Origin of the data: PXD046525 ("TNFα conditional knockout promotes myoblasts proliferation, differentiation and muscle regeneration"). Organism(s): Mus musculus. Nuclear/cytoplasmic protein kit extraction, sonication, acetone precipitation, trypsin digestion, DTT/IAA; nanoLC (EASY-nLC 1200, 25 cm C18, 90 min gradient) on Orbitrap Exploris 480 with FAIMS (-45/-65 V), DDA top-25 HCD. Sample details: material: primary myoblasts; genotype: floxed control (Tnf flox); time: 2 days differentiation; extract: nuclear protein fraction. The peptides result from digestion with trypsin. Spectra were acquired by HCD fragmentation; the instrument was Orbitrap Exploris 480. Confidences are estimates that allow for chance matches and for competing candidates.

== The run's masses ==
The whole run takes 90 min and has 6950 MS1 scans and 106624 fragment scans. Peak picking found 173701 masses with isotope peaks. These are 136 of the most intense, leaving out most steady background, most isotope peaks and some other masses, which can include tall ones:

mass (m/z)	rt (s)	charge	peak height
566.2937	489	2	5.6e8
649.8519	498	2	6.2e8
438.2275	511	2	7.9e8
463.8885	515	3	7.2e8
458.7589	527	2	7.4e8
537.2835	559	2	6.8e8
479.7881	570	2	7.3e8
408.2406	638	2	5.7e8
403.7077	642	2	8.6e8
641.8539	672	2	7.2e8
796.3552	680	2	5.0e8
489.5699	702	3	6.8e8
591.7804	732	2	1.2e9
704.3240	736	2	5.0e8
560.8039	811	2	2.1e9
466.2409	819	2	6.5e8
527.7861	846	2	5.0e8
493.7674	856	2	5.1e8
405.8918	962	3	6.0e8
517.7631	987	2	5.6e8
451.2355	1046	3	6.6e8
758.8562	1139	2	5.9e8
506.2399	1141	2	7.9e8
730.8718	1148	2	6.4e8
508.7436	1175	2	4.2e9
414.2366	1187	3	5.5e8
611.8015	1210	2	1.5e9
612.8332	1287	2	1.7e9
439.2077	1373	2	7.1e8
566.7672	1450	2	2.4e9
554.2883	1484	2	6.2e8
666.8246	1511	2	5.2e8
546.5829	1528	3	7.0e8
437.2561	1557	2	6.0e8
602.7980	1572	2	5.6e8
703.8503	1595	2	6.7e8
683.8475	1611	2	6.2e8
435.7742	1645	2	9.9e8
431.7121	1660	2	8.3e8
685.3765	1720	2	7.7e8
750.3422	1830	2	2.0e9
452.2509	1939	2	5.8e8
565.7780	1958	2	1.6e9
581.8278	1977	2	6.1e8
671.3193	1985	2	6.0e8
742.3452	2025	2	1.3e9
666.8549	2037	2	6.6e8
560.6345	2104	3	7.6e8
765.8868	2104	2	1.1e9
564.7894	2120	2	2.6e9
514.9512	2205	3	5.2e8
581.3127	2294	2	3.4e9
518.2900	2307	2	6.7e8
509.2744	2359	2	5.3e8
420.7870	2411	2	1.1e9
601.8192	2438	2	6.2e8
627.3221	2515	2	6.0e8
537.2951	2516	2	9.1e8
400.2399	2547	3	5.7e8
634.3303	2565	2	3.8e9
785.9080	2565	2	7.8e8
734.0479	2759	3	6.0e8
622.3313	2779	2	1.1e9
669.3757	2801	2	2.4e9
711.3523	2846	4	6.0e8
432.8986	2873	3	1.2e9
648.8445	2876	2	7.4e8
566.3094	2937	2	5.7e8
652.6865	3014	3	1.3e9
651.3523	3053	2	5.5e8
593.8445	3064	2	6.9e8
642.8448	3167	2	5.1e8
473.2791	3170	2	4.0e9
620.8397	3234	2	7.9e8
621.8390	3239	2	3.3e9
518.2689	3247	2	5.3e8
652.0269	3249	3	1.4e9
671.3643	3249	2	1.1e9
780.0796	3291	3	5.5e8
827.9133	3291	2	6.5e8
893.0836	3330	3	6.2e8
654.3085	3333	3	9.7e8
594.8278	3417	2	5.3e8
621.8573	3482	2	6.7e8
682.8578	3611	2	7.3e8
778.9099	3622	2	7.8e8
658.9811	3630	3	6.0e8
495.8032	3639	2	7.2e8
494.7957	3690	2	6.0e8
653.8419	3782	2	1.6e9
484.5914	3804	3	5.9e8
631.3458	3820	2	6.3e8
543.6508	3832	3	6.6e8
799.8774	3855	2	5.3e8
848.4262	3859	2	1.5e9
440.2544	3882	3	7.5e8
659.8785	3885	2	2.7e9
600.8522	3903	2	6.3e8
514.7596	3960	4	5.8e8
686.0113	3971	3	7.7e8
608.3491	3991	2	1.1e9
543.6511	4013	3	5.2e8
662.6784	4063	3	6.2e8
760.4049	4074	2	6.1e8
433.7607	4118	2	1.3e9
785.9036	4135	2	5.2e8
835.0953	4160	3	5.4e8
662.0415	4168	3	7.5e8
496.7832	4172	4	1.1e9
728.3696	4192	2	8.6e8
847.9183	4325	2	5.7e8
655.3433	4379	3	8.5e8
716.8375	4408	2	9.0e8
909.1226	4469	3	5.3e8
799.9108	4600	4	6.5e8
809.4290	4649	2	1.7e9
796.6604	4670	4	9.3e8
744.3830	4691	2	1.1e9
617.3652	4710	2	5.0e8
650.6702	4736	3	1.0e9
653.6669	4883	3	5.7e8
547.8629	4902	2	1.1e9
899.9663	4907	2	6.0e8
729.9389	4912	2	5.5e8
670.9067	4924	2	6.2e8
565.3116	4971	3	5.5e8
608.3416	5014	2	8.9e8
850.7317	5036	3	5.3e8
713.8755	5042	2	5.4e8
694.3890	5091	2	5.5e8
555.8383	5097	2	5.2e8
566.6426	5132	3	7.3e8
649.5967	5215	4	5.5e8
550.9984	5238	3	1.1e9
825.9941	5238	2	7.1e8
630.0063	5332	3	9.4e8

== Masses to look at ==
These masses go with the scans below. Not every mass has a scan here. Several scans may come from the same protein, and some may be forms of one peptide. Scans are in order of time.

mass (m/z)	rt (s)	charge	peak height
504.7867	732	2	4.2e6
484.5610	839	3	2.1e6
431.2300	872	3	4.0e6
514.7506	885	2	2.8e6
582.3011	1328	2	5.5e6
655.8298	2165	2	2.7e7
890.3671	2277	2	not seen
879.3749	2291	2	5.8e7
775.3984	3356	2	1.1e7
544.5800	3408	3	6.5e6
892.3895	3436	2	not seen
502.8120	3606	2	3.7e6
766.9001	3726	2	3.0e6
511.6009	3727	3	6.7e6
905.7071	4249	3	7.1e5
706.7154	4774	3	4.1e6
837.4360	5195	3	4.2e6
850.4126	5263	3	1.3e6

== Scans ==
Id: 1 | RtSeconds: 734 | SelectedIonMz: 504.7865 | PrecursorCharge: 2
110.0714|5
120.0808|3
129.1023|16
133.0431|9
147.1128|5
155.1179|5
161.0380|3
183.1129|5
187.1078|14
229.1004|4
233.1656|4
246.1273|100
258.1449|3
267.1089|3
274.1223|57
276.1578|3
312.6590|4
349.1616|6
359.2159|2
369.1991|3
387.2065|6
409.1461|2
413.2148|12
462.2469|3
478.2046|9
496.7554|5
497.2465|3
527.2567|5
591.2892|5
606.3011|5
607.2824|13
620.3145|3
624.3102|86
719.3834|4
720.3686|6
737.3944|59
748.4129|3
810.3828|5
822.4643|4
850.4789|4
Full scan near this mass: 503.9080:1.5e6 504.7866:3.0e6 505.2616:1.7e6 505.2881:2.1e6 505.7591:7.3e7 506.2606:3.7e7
Matches:
1) LFKPHQAPA | 50%
Protein: Eukaryotic translation initiation factor 3 subunit H (Eif3h, Q91WK2), if the peptide is right
Annotation: 187.1078 = y2; 110.0714 = Imm-H; 822.4643 = b7; 233.1656 = a2; 120.0808 = Imm-F; 258.1449 = y3; 620.3145 = y6; 748.4129 = y7

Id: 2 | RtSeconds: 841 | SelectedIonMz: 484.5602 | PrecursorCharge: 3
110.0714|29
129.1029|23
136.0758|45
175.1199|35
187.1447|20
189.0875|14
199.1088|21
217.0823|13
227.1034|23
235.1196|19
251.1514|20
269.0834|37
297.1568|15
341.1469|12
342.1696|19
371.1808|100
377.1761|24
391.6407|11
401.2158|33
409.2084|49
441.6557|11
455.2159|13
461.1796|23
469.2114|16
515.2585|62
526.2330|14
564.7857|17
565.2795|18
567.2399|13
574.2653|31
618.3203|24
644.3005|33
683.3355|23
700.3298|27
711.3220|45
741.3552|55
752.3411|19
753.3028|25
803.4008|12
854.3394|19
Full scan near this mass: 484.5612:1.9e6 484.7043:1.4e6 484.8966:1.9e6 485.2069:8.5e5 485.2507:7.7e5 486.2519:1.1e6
Matches:
1) [-17.0265]-QDPHLHPENPER | 99%
Protein: Large ribosomal subunit protein bL28m (Mrpl28, Q9D1B9)
Annotation: 371.1808 = y6^2; 515.2585 = y4; 741.3552 = y6; 409.2084 = y10^3; 711.3220 = b6; 175.1199 = y1; 401.2158 = y3; 644.3005 = y5; 574.2653 = b5; 110.0714 = Imm-H; 227.1034 = int. PE; 461.1796 = b4; 199.1088 = int. PE-CO; 251.1514 = int. HL; 235.1196 = int. PH; 564.7857 = y9^2; 469.2114 = b8^2; 526.2330 = b9^2; 567.2399 = int. PENPE; 341.1469 = int. PEN

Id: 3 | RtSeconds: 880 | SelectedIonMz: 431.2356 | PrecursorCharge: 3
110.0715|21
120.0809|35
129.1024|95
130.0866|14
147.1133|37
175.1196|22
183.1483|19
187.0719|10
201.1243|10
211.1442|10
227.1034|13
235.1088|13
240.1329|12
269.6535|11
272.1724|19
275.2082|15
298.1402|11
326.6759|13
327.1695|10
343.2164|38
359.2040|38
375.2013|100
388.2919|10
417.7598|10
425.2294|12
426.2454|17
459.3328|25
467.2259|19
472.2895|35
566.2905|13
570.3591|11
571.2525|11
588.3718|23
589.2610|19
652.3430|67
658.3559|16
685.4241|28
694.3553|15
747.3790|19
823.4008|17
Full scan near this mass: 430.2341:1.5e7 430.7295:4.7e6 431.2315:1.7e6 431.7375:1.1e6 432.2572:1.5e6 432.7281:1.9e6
Matches:
1) EKDFSPEALKK | 99%
Protein: Eukaryotic translation initiation factor 3 subunit H (Eif3h, Q91WK2)
Annotation: 129.1024 = y1-H2O; 343.2164 = y6^2; 147.1133 = y1; 120.0809 = Imm-F; 685.4241 = y6; 459.3328 = y4; 588.3718 = y5; 589.2610 = b5-H2O; 275.2082 = y2; 130.0866 = y1-NH3; 240.1329 = b2-H2O; 425.2294 = precursor-H2O^3; 570.3591 = y5-H2O; 298.1402 = int. PEA; 388.2919 = y3
Another precursor seems to contribute: VTHEVAGELSPR, 3+, precursor 432.23. Ions: 175.1196 = y1; 201.1243 = b2; 272.1724 = y2; 359.2040 = y3; 467.2259 = b4; 472.2895 = y4; 566.2905 = b5; 658.3559 = y6; 694.3553 = b7; 823.4008 = b8

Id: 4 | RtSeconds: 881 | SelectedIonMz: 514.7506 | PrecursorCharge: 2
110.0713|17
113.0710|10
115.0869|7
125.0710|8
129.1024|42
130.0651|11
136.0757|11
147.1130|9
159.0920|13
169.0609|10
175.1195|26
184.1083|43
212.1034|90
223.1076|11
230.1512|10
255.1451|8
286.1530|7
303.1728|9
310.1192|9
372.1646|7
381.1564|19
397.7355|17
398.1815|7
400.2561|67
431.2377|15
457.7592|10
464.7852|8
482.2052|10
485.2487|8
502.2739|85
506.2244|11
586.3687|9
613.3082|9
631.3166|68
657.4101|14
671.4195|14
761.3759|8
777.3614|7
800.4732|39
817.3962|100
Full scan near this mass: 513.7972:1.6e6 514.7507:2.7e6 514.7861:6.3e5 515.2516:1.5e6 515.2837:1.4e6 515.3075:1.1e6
Matches:
1) [+26.0157]-ANWEAQQR | 85%
Protein: Septin-7 (Septin7, O55131)
Annotation: 817.3962 = y6; 212.1034 = b2; 502.2739 = y4; 631.3166 = y5; 184.1083 = a2; 175.1195 = y1; 381.1564 = b3-NH3; 431.2377 = y3; 159.0920 = Imm-W; 613.3082 = y5-H2O; 485.2487 = y4-NH3; 398.1815 = b3; 286.1530 = y2-NH3

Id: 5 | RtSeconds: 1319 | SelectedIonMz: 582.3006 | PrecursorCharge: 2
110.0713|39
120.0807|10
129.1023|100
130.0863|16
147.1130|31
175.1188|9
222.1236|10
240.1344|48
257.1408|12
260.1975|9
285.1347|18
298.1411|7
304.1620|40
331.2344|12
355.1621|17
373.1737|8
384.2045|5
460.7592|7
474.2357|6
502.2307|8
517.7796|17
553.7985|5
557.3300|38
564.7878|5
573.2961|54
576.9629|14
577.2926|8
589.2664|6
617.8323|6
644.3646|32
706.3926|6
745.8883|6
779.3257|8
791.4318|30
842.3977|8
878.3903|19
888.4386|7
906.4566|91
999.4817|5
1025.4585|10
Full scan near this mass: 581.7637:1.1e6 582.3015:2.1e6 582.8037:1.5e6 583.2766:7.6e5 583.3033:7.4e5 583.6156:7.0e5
Against scan 3, this peptide measures about 128.10 Da lighter. Shared peaks include scan 3's y1. Moved by the same mass: that scan's y3 to 260.1975 (y2 here), y4 to 331.2344 (y3 here), y6 to 557.3300 (y5 here).
Matches:
1) EKDFSPEALK | 99%
Protein: Eukaryotic translation initiation factor 3 subunit H (Eif3h, Q91WK2)
Annotation: 129.1023 = y1-H2O; 906.4566 = y8; 573.2961 = precursor-H2O^2; 240.1344 = b2-H2O; 557.3300 = y5; 644.3646 = y6; 147.1130 = y1; 791.4318 = y7; 517.7796 = y9^2; 355.1621 = b3-H2O; 130.0863 = y1-NH3; 331.2344 = y3; 120.0807 = Imm-F; 260.1975 = y2; 373.1737 = b3; 502.2307 = b4-H2O; 298.1411 = int. PEA; 589.2664 = b5-H2O; 999.4817 = b9-H2O
Another precursor seems to contribute: HFVLDEC[+57.0215]DK, 2+, precursor 581.76. Ions: 285.1347 = b2; 384.2045 = b3; 779.3257 = y6; 878.3903 = y7; 1025.4585 = y8

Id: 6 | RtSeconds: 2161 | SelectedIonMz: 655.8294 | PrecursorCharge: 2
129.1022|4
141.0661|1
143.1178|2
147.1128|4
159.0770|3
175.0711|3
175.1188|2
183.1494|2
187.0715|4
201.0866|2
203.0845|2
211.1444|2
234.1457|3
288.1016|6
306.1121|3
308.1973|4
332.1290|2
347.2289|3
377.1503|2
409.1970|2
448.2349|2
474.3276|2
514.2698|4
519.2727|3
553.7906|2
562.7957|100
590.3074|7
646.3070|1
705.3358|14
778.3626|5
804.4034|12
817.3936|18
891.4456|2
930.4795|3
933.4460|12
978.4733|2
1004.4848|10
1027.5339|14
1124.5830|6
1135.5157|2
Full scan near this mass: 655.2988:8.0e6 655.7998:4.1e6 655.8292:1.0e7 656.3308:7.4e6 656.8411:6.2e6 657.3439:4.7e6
Matches:
1) GEPPLPEEDLSK | 99%
Protein: Eukaryotic translation initiation factor 3 subunit H (Eif3h, Q91WK2)
Annotation: 562.7957 = y10^2; 817.3936 = y7; 1027.5339 = y9; 1124.5830 = y10; 308.1973 = int. PPL; 187.0715 = b2; 514.2698 = y9^2; 147.1128 = y1; 129.1022 = y1-H2O; 159.0770 = a2; 347.2289 = y3; 930.4795 = y8; 234.1457 = y2; 183.1494 = int. PL-CO; 409.1970 = y7^2; 211.1444 = int. PL; 553.7906 = y10-H2O^2

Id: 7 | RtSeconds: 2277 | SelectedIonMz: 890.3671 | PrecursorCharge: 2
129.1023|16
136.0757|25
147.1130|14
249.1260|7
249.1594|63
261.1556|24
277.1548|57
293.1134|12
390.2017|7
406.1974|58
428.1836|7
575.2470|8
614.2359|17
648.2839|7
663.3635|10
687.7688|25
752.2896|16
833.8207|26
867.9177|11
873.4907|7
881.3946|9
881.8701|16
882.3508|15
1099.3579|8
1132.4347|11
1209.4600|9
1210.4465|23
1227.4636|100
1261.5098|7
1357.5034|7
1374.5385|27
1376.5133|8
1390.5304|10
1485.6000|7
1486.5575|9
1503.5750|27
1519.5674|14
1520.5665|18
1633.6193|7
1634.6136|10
Matches:
1) IYEFPETDDEEENK, carrying a sodium ion in place of a proton (+21.982 Da) at an undetermined site | 90%
Protein: Septin-7 (Septin7, O55131)
Annotation: 1227.4636 = y10; 249.1594 = a2; 406.1974 = b3; 277.1548 = b2; 1503.5750 = y12; 1374.5385 = y11; 833.8207 = y13^2; 687.7688 = y11^2; 136.0757 = Imm-Y; 261.1556 = y2; 1210.4465 = y10-NH3; 1520.5665 = b12 M+1; 614.2359 = y10^2; 752.2896 = y12^2; 129.1023 = y1-H2O; 147.1130 = y1; 1519.5674 = b12; 293.1134 = int. YE; 1132.4347 = b9; 1634.6136 = b13 M+1; 1390.5304 = b11; 1486.5575 = y12-NH3; 1209.4600 = y10-H2O; 1357.5034 = y11-NH3; 1633.6193 = b13; 648.2839 = y5; 390.2017 = y3

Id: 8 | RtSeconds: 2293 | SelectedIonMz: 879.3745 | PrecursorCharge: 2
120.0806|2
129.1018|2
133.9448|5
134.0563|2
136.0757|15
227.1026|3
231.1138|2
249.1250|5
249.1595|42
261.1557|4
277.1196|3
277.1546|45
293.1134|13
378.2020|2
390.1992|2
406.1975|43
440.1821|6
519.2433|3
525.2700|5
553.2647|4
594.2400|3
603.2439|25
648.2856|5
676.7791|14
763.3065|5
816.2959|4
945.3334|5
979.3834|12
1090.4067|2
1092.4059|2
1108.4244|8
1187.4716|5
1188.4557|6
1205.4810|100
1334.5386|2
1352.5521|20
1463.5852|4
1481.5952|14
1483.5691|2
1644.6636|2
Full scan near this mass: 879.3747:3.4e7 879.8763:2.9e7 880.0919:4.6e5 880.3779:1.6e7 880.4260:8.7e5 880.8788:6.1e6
Against scan 7, the neutral mass is about 21.99 Da lighter. Recurring here: scan 7's b2, b3, y2, y3 and y5. Shifted by that mass, divided by the ion's charge: scan 7's y10 to 1205.4810, y10^2 to 603.2439, y11 to 1352.5521, y11^2 to 676.7791, y12 to 1481.5952.
Matches:
1) IYEFPETDDEEENK | 99%
Protein: Septin-7 (Septin7, O55131)
Annotation: 1205.4810 = y10; 277.1546 = b2; 406.1975 = b3; 249.1595 = a2; 603.2439 = y10^2; 1352.5521 = y11; 136.0757 = Imm-Y; 1481.5952 = y12; 676.7791 = y11^2; 293.1134 = int. YE; 979.3834 = y8; 1108.4244 = y9; 440.1821 = int. YEF; 1188.4557 = y10-NH3; 763.3065 = y6; 249.1250 = int. EF-CO; 525.2700 = a4; 648.2856 = y5; 1187.4716 = y10-H2O; 261.1557 = y2; 1463.5852 = y12-H2O; 553.2647 = b4; 227.1026 = int. PE; 519.2433 = y4; 594.2400 = y10-H2O^2; 277.1196 = int. EF; 390.1992 = y3; 129.1018 = y1-H2O; 120.0806 = Imm-F; 1644.6636 = y13; 1334.5386 = y11-H2O; 378.2020 = a3; 1090.4067 = y9-H2O

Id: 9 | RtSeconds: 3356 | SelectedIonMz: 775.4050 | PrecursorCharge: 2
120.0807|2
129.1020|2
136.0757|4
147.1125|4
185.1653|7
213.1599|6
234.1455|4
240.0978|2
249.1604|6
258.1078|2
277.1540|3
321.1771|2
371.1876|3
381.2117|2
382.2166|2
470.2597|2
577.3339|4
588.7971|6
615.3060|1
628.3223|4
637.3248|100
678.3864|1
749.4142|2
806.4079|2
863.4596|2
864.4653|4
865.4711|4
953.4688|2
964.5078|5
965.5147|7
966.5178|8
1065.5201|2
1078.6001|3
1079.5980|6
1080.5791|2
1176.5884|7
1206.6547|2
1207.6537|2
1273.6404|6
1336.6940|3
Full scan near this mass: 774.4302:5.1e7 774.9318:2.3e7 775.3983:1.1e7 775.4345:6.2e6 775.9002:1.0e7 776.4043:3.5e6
Matches:
1) LYPPDNTPLAFSSK | 90%
Protein: Isoform 2 of Splicing regulatory glutamine/lysine-rich protein 1 (Srek1, Q8BZX4-2)
Annotation: 637.3248 = y12^2; 1176.5884 = y11; 1273.6404 = y12; 588.7971 = y11^2; 249.1604 = a2; 964.5078 = y9; 136.0757 = Imm-Y; 234.1455 = y2; 147.1125 = y1; 628.3223 = y12-H2O^2; 277.1540 = b2; 749.4142 = y7; 129.1020 = y1-H2O; 120.0807 = Imm-F; 1065.5201 = b10-NH3; 321.1771 = y3
Another precursor seems to contribute: VLEQLTGQTPVFSK, 2+, precursor 773.93. Ions: 213.1599 = b2; 381.2117 = y3; 470.2597 = b4; 577.3339 = y5; 863.4596 = y8

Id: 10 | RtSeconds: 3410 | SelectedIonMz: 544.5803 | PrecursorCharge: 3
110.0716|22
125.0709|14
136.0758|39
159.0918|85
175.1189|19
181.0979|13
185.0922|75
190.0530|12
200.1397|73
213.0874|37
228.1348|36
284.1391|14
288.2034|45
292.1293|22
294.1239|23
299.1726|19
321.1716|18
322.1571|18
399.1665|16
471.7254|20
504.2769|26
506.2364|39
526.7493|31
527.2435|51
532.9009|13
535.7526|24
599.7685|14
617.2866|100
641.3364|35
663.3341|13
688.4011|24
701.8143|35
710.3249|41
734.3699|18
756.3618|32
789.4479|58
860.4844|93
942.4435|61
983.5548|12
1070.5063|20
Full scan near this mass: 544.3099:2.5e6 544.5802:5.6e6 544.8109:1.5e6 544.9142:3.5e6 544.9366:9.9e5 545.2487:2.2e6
Matches:
1) DPWYQWDHSELR | 99%
Protein: NADH dehydrogenase [ubiquinone] 1 beta subcomplex subunit 8, mitochondrial (Ndufb8, Q9D6J5)
Annotation: 617.2866 = y9^2; 159.0918 = Imm-W; 185.0922 = a2; 942.4435 = y7; 527.2435 = y8-NH3^2; 288.2034 = y2; 710.3249 = y10^2; 506.2364 = y11^3; 136.0758 = Imm-Y; 213.0874 = b2; 701.8143 = y10-NH3^2; 641.3364 = y5; 756.3618 = y6; 526.7493 = y8-H2O^2; 504.2769 = y4; 535.7526 = y8^2; 110.0716 = Imm-H; 292.1293 = int. YQ; 1070.5063 = y8; 471.7254 = y7^2; 175.1189 = y1; 321.1716 = y5^2; 399.1665 = b3; 284.1391 = int. PW
Another precursor seems to contribute: NLATSLAELR, 2+, precursor 544.31. Ions: 228.1348 = b2; 299.1726 = b3; 688.4011 = y6; 789.4479 = y7; 860.4844 = y8

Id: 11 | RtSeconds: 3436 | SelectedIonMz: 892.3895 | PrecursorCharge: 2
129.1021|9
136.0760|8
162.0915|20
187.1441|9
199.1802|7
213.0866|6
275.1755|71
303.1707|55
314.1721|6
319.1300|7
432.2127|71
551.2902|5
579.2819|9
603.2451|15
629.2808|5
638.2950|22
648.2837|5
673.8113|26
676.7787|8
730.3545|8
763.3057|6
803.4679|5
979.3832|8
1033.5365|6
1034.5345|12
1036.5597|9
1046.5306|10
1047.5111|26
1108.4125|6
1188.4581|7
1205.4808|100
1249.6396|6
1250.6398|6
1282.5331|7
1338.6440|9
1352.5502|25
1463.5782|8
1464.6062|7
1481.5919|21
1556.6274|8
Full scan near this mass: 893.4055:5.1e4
Against scan 8, the neutral mass is about 26.03 Da heavier. The peaks in common include that scan's y5, y6, y8, y10, y10^2, y11, y11^2 and y12. Moved by the same mass: that scan's b4 to 579.2819.
Matches:
1) [+26.0157]-IYEFPETDDEEENK | 70%
Protein: Septin-7 (Septin7, O55131), if the peptide is right
Annotation: 1205.4808 = y10; 275.1755 = a2; 432.2127 = b3; 303.1707 = b2; 1352.5502 = y11; 1481.5919 = y12; 603.2451 = y10^2; 579.2819 = b4; 129.1021 = y1-H2O; 979.3832 = y8; 1463.5782 = y12-H2O; 136.0760 = Imm-Y; 676.7787 = y11^2; 1188.4581 = y10-NH3; 763.3057 = y6; 551.2902 = a4; 648.2837 = y5

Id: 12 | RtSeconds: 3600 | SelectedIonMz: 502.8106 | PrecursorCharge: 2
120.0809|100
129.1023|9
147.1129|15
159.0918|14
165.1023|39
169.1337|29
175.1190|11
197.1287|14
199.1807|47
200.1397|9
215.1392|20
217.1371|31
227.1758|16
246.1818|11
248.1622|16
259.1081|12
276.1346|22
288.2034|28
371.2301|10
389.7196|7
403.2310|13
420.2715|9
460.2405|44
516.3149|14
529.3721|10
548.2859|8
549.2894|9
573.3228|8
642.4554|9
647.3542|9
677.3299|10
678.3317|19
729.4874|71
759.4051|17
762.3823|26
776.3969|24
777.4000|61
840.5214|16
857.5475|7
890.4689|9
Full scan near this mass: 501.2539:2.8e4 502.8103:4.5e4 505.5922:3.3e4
Matches:
1) FQSLGLIVK | 99%
Protein: Activating signal cointegrator 1 complex subunit 1 (Ascc1, Q9D8Z1)
Annotation: 120.0809 = Imm-F; 729.4874 = y7; 276.1346 = b2; 840.5214 = y8-NH3; 147.1129 = y1; 259.1081 = b2-NH3; 246.1818 = y2; 371.2301 = int. SLGL; 529.3721 = y5; 642.4554 = y6; 129.1023 = y1-H2O; 420.2715 = y8-H2O^2; 857.5475 = y8

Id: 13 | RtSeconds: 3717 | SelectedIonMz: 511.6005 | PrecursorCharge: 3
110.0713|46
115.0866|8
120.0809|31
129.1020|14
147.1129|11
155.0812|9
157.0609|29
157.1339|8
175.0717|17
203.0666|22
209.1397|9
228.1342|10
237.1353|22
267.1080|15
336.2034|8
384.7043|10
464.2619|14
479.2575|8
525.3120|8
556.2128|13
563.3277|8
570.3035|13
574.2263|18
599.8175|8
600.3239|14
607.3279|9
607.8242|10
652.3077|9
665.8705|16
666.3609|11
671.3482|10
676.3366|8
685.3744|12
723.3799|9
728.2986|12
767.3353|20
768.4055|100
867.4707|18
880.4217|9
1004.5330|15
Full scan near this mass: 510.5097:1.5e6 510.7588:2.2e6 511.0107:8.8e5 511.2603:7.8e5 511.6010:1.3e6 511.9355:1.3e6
Matches:
1) SDVQVHVPTFTFR | 99%
Protein: Interferon-inducible double-stranded RNA-dependent protein kinase activator A (Prkra, Q9WTX2)
Annotation: 768.4055 = y6; 110.0713 = Imm-H; 120.0809 = Imm-F; 237.1353 = int. VH; 203.0666 = b2; 867.4707 = y7; 175.0717 = a2; 665.8705 = y11^2; 1004.5330 = y8; 464.2619 = int. VQVH; 570.3035 = y4; 671.3482 = y5; 384.7043 = y6^2; 607.8242 = y10-NH3^2; 228.1342 = int. VQ; 607.3279 = y10-H2O^2; 209.1397 = int. VH-CO; 723.3799 = y12^2; 336.2034 = int. VHV

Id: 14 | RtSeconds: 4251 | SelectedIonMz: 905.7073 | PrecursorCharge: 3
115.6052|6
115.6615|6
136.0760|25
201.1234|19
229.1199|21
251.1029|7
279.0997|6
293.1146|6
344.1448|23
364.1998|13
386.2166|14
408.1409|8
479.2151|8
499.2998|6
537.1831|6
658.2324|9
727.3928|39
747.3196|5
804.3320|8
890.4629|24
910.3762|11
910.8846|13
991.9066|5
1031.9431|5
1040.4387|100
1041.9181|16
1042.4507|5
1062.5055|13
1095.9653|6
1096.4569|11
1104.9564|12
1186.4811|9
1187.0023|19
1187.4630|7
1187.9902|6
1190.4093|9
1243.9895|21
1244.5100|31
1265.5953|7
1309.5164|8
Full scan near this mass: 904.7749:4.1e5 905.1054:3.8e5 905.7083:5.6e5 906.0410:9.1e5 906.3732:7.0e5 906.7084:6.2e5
Matches:
1) VEDYEPYPDDGMGYGDYPMLPNR with a sodium ion in place of a proton (+21.982 Da) (unlocalised) | 90%
Protein: NADH dehydrogenase [ubiquinone] 1 beta subcomplex subunit 8, mitochondrial (Ndufb8, Q9D6J5)
Annotation: 1040.4387 = y18^2; 727.3928 = y6; 136.0760 = Imm-Y; 890.4629 = y7; 344.1448 = b3; 229.1199 = b2; 1243.9895 = y21^2; 201.1234 = a2; 386.2166 = y3; 1062.5055 = y9; 910.8846 = y16^2 M+1; 364.1998 = y6^2; 1104.9564 = y19^2; 1096.4569 = y19-NH3^2; 910.3762 = y16^2; 1186.4811 = y20^2; 408.1409 = int. EDY; 804.3320 = y14^2; 251.1029 = int. DY-CO; 499.2998 = y4; 1095.9653 = y19-H2O^2; 537.1831 = int. EDYE; 279.0997 = int. DY; 293.1146 = int. YE; 991.9066 = y17^2

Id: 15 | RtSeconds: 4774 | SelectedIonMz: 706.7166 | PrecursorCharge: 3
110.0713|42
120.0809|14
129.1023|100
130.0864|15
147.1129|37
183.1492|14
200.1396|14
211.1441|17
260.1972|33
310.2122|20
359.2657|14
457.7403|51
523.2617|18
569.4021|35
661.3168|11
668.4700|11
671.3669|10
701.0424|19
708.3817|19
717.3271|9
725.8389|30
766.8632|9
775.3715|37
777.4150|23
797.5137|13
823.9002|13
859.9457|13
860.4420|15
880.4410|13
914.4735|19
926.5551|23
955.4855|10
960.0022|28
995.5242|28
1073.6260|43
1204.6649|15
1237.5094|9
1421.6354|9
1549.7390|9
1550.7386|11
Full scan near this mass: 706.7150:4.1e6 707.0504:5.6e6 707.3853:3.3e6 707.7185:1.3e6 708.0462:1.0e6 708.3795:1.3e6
Matches:
1) KASITFEHMFEEVPIVIK | 99%
Protein: Eukaryotic translation initiation factor 3 subunit H (Eif3h, Q91WK2)
Annotation: 129.1023 = y1-H2O; 457.7403 = b8^2; 1073.6260 = y9; 110.0713 = Imm-H; 775.3715 = b13^2; 147.1129 = y1; 569.4021 = y5; 260.1972 = y2; 725.8389 = b12^2; 995.5242 = y17^2; 960.0022 = y16^2; 926.5551 = y8; 777.4150 = b7; 310.2122 = int. VPI; 914.4735 = b8; 701.0424 = precursor-NH3^3; 523.2617 = b9^2; 211.1441 = int. PI; 860.4420 = y14^2 M+1; 1204.6649 = y10; 130.0864 = y1-NH3; 183.1492 = int. PI-CO; 359.2657 = y3; 200.1396 = b2; 120.0809 = Imm-F; 859.9457 = y14^2; 823.9002 = b14^2; 797.5137 = y7; 880.4410 = b15^2; 661.3168 = b11^2; 1550.7386 = b13 M+1; 668.4700 = y6; 671.3669 = y11^2; 1549.7390 = b13; 766.8632 = b13-NH3^2; 717.3271 = b12-NH3^2

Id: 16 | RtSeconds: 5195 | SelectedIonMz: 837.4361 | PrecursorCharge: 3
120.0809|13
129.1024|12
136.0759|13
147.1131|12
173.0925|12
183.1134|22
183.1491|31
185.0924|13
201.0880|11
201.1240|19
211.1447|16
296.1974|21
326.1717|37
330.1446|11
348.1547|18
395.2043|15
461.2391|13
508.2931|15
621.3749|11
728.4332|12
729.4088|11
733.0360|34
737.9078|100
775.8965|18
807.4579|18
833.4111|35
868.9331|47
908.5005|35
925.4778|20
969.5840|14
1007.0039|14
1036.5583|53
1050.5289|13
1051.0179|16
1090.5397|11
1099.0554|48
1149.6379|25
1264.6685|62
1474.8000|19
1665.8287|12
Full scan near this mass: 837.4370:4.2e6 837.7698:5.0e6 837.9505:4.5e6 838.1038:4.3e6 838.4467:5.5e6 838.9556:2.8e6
Matches:
1) VTLPSYLAN[+0.9840]GGDGFQMIKDELLK | 85%
Protein: 5'-nucleotidase (Nt5e, Q61503)
Annotation: 1099.0554 = y20^2; 868.9331 = y16^2; 833.4111 = y15^2; 733.0360 = y20^3; 183.1134 = b2-H2O; 296.1974 = b3-H2O; 925.4778 = y17^2; 201.1240 = b2; 348.1547 = int. PSY; 775.8965 = y14^2; 1007.0039 = y18^2; 461.2391 = int. LPSY; 120.0809 = Imm-F; 1050.5289 = y19^2; 136.0759 = Imm-Y; 147.1131 = y1; 728.4332 = y6-NH3; 129.1024 = y1-H2O; 1665.8287 = y15; 330.1446 = int. PSY-H2O; 1090.5397 = y20-NH3^2

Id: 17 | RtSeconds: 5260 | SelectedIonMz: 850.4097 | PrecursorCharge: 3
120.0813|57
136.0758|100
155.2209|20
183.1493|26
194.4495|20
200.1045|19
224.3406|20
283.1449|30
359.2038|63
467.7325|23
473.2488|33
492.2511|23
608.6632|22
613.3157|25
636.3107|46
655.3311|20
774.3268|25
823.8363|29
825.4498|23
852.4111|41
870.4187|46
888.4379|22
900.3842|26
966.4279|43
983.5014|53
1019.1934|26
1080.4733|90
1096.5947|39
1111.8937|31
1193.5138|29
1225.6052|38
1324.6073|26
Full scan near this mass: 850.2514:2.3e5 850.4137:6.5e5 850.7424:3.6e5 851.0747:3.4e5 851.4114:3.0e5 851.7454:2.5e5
Matches:
1) GHFAELSQLLEMLNDSQYNPSR | 90%
Protein: ATP-dependent RNA helicase DDX24 (Ddx24, Q9ESV0)
Annotation: 136.0758 = Imm-Y; 1080.4733 = y9; 359.2038 = y3; 120.0813 = Imm-F; 983.5014 = b9; 636.3107 = y5; 870.4187 = b8; 966.4279 = y8; 852.4111 = b8-H2O; 1096.5947 = b10; 1225.6052 = b11; 473.2488 = y4; 1324.6073 = y11; 613.3157 = b11^2; 492.2511 = b9^2; 655.3311 = b6

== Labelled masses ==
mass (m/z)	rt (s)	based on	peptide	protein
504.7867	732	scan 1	LFKPHQAPA (uncertain)	Eif3h, if the peptide is right
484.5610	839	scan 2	[-17.0265]-QDPHLHPENPER	Mrpl28
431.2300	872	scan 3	EKDFSPEALKK	Eif3h
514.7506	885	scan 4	[+26.0157]-ANWEAQQR	Septin7
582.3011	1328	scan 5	EKDFSPEALK	Eif3h
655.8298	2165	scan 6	GEPPLPEEDLSK	Eif3h
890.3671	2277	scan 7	IYEFPETDDEEENK with a sodium ion in place of a proton (+21.982 Da) (unlocalised)	Septin7
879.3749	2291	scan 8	IYEFPETDDEEENK	Septin7
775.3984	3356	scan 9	LYPPDNTPLAFSSK	Srek1
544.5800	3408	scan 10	DPWYQWDHSELR	Ndufb8
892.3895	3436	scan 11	[+26.0157]-IYEFPETDDEEENK (uncertain)	Septin7, if the peptide is right
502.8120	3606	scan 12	FQSLGLIVK	Ascc1
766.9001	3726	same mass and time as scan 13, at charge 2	SDVQVHVPTFTFR	Prkra
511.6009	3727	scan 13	SDVQVHVPTFTFR	Prkra
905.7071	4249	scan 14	VEDYEPYPDDGMGYGDYPMLPNR with a sodium ion in place of a proton (+21.982 Da) (unlocalised)	Ndufb8
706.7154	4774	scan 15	KASITFEHMFEEVPIVIK	Eif3h
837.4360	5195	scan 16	VTLPSYLAN[+0.9840]GGDGFQMIKDELLK	Nt5e
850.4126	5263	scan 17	GHFAELSQLLEMLNDSQYNPSR	Ddx24

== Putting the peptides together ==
- Scans 3, 5, 6 and 15: 4 peptides of Eukaryotic translation initiation factor 3 subunit H (Eif3h, Q91WK2). These scans cover residues 179-206 and 292-303 of its 352 residues. Scan 1 may belong here too.
- Scans 4, 7 and 8: 2 peptides of Septin-7 (Septin7, O55131). These scans cover residues 221-234 and 408-415 of its 436 residues. Scan 11 may belong here too.
- Scans 10 and 14: 2 peptides of NADH dehydrogenase [ubiquinone] 1 beta subcomplex subunit 8, mitochondrial (Ndufb8, Q9D6J5). These scans cover residues 59-81 and 87-98 of its 186 residues.